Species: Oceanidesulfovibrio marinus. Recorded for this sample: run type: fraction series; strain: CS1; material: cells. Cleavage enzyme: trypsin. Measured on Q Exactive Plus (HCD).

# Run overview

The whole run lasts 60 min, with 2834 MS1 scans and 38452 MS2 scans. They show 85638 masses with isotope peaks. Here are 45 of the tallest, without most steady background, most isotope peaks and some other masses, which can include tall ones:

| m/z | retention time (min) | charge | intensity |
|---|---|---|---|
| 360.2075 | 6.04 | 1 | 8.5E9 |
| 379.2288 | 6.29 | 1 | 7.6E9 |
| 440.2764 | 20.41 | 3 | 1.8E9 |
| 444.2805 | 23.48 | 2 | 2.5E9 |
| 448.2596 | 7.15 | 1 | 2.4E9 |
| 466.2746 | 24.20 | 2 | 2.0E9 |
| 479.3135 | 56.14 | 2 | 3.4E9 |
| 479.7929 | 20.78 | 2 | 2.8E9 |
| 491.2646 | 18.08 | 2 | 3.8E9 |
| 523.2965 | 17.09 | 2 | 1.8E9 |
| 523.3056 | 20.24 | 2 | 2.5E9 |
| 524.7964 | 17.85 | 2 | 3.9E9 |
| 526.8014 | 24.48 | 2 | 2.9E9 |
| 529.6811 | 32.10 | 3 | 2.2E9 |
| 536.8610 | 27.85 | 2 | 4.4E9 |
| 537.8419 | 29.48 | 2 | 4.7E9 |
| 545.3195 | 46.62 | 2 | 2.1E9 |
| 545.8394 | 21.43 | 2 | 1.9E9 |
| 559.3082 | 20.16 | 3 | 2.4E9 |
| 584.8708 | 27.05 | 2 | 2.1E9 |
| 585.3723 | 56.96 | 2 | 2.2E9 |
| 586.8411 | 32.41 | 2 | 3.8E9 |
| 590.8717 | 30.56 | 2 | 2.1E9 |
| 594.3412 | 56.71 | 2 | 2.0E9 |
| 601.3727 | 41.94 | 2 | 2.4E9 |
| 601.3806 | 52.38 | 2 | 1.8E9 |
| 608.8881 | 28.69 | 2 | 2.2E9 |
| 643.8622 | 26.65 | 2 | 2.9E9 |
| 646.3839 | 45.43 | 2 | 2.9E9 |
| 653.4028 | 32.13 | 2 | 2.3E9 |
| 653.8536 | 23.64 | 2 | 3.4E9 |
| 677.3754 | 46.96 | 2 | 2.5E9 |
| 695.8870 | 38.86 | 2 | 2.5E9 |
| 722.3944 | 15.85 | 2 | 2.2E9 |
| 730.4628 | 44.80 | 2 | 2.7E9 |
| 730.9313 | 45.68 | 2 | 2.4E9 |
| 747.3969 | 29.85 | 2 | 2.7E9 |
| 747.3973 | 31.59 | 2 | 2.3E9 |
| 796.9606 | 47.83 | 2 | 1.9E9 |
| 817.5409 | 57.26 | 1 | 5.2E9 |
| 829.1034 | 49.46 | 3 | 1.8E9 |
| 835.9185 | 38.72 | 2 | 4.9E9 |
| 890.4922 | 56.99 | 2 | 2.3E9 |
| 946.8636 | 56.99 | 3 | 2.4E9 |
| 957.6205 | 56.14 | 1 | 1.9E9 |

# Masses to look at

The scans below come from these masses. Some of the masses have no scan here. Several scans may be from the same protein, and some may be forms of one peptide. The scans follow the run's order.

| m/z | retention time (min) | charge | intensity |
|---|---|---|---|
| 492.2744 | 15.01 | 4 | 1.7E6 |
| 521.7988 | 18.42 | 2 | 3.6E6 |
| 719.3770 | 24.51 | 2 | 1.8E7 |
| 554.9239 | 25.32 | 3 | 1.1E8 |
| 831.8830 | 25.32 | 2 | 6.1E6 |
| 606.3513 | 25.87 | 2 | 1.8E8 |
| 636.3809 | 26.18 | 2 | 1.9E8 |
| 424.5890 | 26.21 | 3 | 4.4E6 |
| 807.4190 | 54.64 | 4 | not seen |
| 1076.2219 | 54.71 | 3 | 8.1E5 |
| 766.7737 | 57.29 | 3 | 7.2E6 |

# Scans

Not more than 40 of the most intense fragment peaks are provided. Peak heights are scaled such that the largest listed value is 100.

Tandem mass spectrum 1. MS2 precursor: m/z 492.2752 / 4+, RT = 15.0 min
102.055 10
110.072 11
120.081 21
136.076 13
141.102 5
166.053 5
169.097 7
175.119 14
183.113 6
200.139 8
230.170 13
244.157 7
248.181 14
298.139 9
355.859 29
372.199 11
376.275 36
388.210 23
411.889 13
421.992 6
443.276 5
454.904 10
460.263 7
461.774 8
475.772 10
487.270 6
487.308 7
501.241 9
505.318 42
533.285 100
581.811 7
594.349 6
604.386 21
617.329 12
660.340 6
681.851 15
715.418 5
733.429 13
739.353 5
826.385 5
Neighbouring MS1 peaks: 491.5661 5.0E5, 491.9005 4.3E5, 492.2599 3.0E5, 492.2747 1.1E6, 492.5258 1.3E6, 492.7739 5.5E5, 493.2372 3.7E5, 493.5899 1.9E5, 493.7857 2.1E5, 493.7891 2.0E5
Marked peaks: immonium E = 102.055, immonium H = 110.072, int PA-CO = 141.102, int PA = 169.097, cleaved tag = 230.170, y2-H2O++ = 244.157, int PAE = 298.139, b7+++ = 355.859, y1 = 376.275, b8+++ = 388.210, b9+++ = 411.889, b10+++ = 454.904, b6++ = 475.772, y2-H2O = 487.308, y2 = 505.318, b7++ = 533.285, b8++ = 581.811, y3 = 604.386, b9++ = 617.329, b10++ = 681.851, y4-H2O = 715.418, y4 = 733.429
Call: [TMT6plex]-RLEQGHDPAEVEK[TMT6plex] (confidence 0.99)
Source protein: Glycine reductase (E8L03_00885, A0ABX6NAE7)

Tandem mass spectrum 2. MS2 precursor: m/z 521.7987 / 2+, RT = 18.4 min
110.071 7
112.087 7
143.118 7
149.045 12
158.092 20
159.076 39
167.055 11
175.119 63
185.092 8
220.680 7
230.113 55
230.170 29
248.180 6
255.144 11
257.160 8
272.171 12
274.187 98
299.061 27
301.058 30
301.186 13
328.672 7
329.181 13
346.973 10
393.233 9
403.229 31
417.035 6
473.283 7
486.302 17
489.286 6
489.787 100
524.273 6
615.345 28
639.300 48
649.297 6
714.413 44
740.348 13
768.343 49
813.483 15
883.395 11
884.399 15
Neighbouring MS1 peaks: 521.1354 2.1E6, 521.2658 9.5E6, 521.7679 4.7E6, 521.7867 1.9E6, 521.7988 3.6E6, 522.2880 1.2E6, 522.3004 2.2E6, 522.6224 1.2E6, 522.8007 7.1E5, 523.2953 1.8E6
Marked peaks: immonium R-NH3 = 112.087, y1-NH3 = 158.092, b2 = 159.076, y1 = 175.119, b3 = 230.113, y2-NH3 = 255.144, y2 = 272.171, a4 = 301.186, b4 = 329.181, y4 = 486.302, y5 = 615.345, y6 = 714.413, y7 = 813.483
Call: TGAVVETIPR (confidence 0.99)
Source protein: Aminotransferase class V-fold PLP-dependent enzyme (E8L03_05580, A0ABX6NCW0)

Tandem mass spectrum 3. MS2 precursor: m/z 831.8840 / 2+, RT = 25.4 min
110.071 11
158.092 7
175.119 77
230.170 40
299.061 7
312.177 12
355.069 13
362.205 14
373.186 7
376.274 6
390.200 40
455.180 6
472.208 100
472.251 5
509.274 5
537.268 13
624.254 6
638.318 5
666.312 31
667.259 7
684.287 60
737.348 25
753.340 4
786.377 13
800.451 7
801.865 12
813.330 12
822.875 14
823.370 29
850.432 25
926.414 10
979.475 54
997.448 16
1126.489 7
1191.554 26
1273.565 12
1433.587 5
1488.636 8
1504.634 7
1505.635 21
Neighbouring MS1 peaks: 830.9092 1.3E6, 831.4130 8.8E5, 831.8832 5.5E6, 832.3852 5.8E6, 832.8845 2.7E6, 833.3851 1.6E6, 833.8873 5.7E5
Marked peaks: immonium H = 110.071, y1-NH3 = 158.092, y1 = 175.119, cleaved tag = 230.170, y2 = 312.177, a1 = 362.205, b1 = 390.200, y3-NH3 = 455.180, y3 = 472.208, a2 = 509.274, b2 = 537.268, a3 = 638.318, b3 = 666.312, y5-NH3 = 667.259, y5 = 684.287, b4 = 737.348, y6 = 813.330, p-H2O++ = 822.875, p-NH3++ = 823.370, b5 = 850.432, y7 = 926.414, b6 = 979.475, y8 = 997.448, y9 = 1126.489, b8 = 1191.554, y10 = 1273.565, b10 = 1488.636
Call: [TMT6plex]-C[Carbamidomethyl]FEALEPDC[Carbamidomethyl]HR (confidence 0.99)
Source protein: Thiamine-binding protein (DQK91_14970, A0A6P1ZE65)

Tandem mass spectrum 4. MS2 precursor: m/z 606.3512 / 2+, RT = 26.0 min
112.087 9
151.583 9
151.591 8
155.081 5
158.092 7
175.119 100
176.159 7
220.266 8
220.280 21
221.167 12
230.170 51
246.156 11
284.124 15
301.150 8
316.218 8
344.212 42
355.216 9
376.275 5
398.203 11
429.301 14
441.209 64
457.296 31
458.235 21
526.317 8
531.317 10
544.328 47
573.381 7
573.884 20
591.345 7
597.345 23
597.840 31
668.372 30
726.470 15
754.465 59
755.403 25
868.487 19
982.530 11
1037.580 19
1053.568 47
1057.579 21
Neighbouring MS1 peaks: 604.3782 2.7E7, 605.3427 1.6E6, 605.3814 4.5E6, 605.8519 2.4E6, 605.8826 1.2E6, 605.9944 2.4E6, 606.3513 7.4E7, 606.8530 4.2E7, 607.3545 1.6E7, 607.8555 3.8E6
Marked peaks: immonium R-NH3 = 112.087, int PG = 155.081, y1-NH3 = 158.092, y1 = 175.119, cleaved tag = 230.170, int PGE = 284.124, a1 = 316.218, b1 = 344.212, a2 = 429.301, y4-NH3 = 441.209, b2 = 457.296, y4 = 458.235, b3-H2O = 526.317, b3 = 544.328, p-H2O++ = 597.345, p-NH3++ = 597.840, y6 = 668.372, a5 = 726.470, b5 = 754.465, y7 = 755.403, y8 = 868.487, b8 = 1037.580
Call: [TMT6plex]-NLSPLPGER (confidence 0.99)
Source protein: Aminotransferase class V-fold PLP-dependent enzyme (E8L03_05580, A0ABX6NCW0)

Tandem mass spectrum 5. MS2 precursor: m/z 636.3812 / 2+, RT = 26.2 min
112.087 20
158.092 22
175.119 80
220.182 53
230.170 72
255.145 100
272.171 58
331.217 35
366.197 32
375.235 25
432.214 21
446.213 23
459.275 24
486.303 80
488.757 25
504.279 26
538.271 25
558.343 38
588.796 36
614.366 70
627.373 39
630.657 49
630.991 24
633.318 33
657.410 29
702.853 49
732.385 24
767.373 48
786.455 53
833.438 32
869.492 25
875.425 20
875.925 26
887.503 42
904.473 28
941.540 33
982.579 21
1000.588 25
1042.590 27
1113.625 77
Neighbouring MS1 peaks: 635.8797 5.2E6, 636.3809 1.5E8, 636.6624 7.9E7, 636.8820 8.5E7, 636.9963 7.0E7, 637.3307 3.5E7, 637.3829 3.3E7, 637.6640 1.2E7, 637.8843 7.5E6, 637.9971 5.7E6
Against scan 2, this peptide measures about 229.16 Da heavier. Recurring here: scan 2's y1, y2 and y4. Moved by the same mass: scan 2's b3 to 459.275, b4 to 558.343.
Marked peaks: immonium R-NH3 = 112.087, y1-NH3 = 158.092, y1 = 175.119, cleaved tag = 230.170, y2-NH3 = 255.145, y2 = 272.171, b1 = 331.217, b3 = 459.275, y4 = 486.303, b4 = 558.343, p-H2O++ = 627.373, b5 = 657.410, b6 = 786.455, b7-H2O = 869.492, b7 = 887.503, y9 = 941.540, b8-H2O = 982.579, b8 = 1000.588
Call: [TMT6plex]-TGAVVETIPR (confidence 0.99)
Source protein: Aminotransferase class V-fold PLP-dependent enzyme (E8L03_05580, A0ABX6NCW0)
Probable second peptide in the scan: [TMT6plex]-SREEC[Carbamidomethyl]LATVEELSR, 3+, precursor 636.66. Ions: y3 = 375.235, y4 = 504.279, y5 = 633.318, y6 = 732.385, y7 = 833.438, y8 = 904.473

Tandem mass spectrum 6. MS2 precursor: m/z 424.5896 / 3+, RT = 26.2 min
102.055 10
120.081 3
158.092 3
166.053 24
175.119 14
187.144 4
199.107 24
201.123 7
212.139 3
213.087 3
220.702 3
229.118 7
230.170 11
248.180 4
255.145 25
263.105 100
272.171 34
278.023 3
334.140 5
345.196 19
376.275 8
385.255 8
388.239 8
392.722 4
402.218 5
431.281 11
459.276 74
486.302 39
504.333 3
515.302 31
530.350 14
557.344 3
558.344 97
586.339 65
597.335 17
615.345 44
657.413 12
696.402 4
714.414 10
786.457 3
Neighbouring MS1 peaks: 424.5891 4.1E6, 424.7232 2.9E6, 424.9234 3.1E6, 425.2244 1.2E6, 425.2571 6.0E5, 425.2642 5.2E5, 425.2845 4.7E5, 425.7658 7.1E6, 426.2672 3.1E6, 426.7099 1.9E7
The same neutral mass as scan 5, in a different charge state and at about the same time. The peaks in common include scan 5's b3, b4, b5, b6, y1, y2 and y4.
Marked peaks: immonium E = 102.055, y1-NH3 = 158.092, y1 = 175.119, int VE-CO = 201.123, int VE = 229.118, cleaved tag = 230.170, y2-NH3 = 255.145, y2 = 272.171, y3 = 385.255, b2 = 388.239, a3 = 431.281, b3 = 459.276, y4 = 486.302, a4 = 530.350, b4 = 558.344, y5-H2O = 597.335, y5 = 615.345, b5 = 657.413, y6-H2O = 696.402, y6 = 714.414, b6 = 786.457
Call: [TMT6plex]-TGAVVETIPR (confidence 0.99)
Source protein: Aminotransferase class V-fold PLP-dependent enzyme (E8L03_05580, A0ABX6NCW0)

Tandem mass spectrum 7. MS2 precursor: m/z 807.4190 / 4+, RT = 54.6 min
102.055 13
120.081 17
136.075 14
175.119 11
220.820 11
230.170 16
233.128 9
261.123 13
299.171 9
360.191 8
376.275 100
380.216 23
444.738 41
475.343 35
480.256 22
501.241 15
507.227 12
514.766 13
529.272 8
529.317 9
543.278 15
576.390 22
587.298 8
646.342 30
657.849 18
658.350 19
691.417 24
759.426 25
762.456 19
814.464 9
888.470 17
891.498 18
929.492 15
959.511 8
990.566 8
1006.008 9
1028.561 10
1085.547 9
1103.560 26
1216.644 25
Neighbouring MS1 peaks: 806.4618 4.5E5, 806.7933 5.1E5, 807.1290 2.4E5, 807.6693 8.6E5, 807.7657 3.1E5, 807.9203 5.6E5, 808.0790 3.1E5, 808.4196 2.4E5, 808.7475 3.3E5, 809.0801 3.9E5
Marked peaks: immonium E = 102.055, immonium Y = 136.075, cleaved tag = 230.170, int PY-CO = 233.128, int PY = 261.123, int PYV = 360.191, y1 = 376.275, y2 = 475.343, y3 = 576.390, b4 = 646.342, y4 = 691.417, b5 = 759.426, y5 = 762.456, b6 = 888.470, y6 = 891.498, b7 = 959.511, y7 = 990.566, y17++ = 1006.008, b9-H2O = 1085.547, b9 = 1103.560, b10 = 1216.644
Call: [TMT6plex]-AMDVIEASGLPYVMGPM[Oxidation]GTAVEADTVK[TMT6plex] (confidence 0.50); [TMT6plex]-AMDVIEASGLPYVM[Oxidation]GPMGTAVEADTVK[TMT6plex] (confidence 0.45)
Positional isomers that this scan does not fully resolve.
Source protein: Thiamine-binding protein (DQK91_14970, A0A6P1ZE65)

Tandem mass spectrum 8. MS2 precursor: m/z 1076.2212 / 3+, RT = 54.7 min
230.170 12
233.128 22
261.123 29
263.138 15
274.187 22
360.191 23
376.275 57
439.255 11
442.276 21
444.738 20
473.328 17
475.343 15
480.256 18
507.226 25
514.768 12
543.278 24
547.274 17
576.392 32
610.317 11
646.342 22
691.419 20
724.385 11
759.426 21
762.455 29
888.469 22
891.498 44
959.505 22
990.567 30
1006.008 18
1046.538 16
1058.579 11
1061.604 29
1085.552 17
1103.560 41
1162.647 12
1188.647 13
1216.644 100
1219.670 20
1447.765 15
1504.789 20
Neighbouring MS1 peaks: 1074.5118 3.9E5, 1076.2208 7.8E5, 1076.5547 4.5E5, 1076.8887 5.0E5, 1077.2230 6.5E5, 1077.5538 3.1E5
Marked peaks: cleaved tag = 230.170, int PY-CO = 233.128, int PY = 261.123, int YV = 263.138, int PYV = 360.191, y1 = 376.275, y2 = 475.343, int PYVM[Oxidation] = 507.226, b3 = 547.274, y3 = 576.392, b4 = 646.342, y4 = 691.419, y12++ = 724.385, b5 = 759.426, y5 = 762.455, b6 = 888.469, y6 = 891.498, b7 = 959.505, y7 = 990.567, y17++ = 1006.008, b8 = 1046.538, y8 = 1061.604, b9-H2O = 1085.552, b9 = 1103.560, y9 = 1162.647, a10 = 1188.647, b10 = 1216.644, y10 = 1219.670, y12 = 1447.765, y13 = 1504.789
Call: [TMT6plex]-AMDVIEASGLPYVM[Oxidation]GPMGTAVEADTVK[TMT6plex] (confidence 0.98)
Source protein: Thiamine-binding protein (DQK91_14970, A0A6P1ZE65)

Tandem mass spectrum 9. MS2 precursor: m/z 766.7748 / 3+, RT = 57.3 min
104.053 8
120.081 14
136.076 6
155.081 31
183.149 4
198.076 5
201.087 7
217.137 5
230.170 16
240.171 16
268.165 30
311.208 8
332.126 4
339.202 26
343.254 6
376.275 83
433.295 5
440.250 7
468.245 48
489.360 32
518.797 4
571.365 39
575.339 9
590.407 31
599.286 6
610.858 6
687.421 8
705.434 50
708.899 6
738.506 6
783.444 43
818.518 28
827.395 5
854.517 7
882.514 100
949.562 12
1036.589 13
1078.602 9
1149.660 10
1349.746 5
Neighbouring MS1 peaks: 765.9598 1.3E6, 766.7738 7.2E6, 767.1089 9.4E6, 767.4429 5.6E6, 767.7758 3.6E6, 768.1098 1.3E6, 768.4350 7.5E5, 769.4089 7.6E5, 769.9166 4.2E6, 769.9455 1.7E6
Marked peaks: immonium M = 104.053, int PG = 155.081, int AE = 201.087, cleaved tag = 230.170, int PGL = 268.165, int AEM = 332.126, int PGLA = 339.202, b1 = 343.254, y1 = 376.275, int PGLAE = 468.245, y2 = 489.360, b3 = 571.365, y3 = 590.407, int PGLAEM = 599.286, y4-H2O = 687.421, y4 = 705.434, y11++ = 708.899, b5 = 783.444, y5 = 818.518, a6 = 854.517, b6 = 882.514, y6 = 949.562, b8 = 1036.589, y7 = 1078.602, p++ = 1149.660, b11 = 1349.746
Call: [TMT6plex]-ILDPDVPGLAEMIDTLK[TMT6plex] (confidence 0.99)
Source protein: Transcriptional repressor (DQK91_16980, A0A6P1ZEC3)

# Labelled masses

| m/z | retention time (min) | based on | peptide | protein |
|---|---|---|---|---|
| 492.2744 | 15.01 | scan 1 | [TMT6plex]-RLEQGHDPAEVEK[TMT6plex] | Glycine reductase (A0ABX6NAE7) |
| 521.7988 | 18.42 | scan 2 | TGAVVETIPR | Aminotransferase class V-fold PLP-dependent enzyme (A0ABX6NCW0) |
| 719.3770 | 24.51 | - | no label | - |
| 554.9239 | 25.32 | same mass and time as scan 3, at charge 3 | [TMT6plex]-C[Carbamidomethyl]FEALEPDC[Carbamidomethyl]HR | Thiamine-binding protein (A0A6P1ZE65) |
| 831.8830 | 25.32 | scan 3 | [TMT6plex]-C[Carbamidomethyl]FEALEPDC[Carbamidomethyl]HR | Thiamine-binding protein (A0A6P1ZE65) |
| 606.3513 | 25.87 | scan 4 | [TMT6plex]-NLSPLPGER | Aminotransferase class V-fold PLP-dependent enzyme (A0ABX6NCW0) |
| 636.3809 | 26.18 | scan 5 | [TMT6plex]-TGAVVETIPR | Aminotransferase class V-fold PLP-dependent enzyme (A0ABX6NCW0) |
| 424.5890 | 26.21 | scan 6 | [TMT6plex]-TGAVVETIPR | Aminotransferase class V-fold PLP-dependent enzyme (A0ABX6NCW0) |
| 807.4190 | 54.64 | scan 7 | [TMT6plex]-AMDVIEASGLPYVMGPM[Oxidation]GTAVEADTVK[TMT6plex] (site uncertain) | Thiamine-binding protein (A0A6P1ZE65) |
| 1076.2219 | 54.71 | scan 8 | [TMT6plex]-AMDVIEASGLPYVM[Oxidation]GPMGTAVEADTVK[TMT6plex] | Thiamine-binding protein (A0A6P1ZE65) |
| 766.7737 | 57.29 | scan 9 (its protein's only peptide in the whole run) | [TMT6plex]-ILDPDVPGLAEMIDTLK[TMT6plex] | Transcriptional repressor (A0A6P1ZEC3) (rests on one peptide) |

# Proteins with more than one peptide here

- Scans 2, 4, 5 and 6: 2 peptides of Aminotransferase class V-fold PLP-dependent enzyme (E8L03_05580, A0ABX6NCW0). These scans cover residues 90-98 and 120-129 of its 381 residues.
- Scans 3, 7 and 8: 2 peptides of Thiamine-binding protein (DQK91_14970, A0A6P1ZE65). These scans cover residues 25-51 and 60-70 of its 103 residues.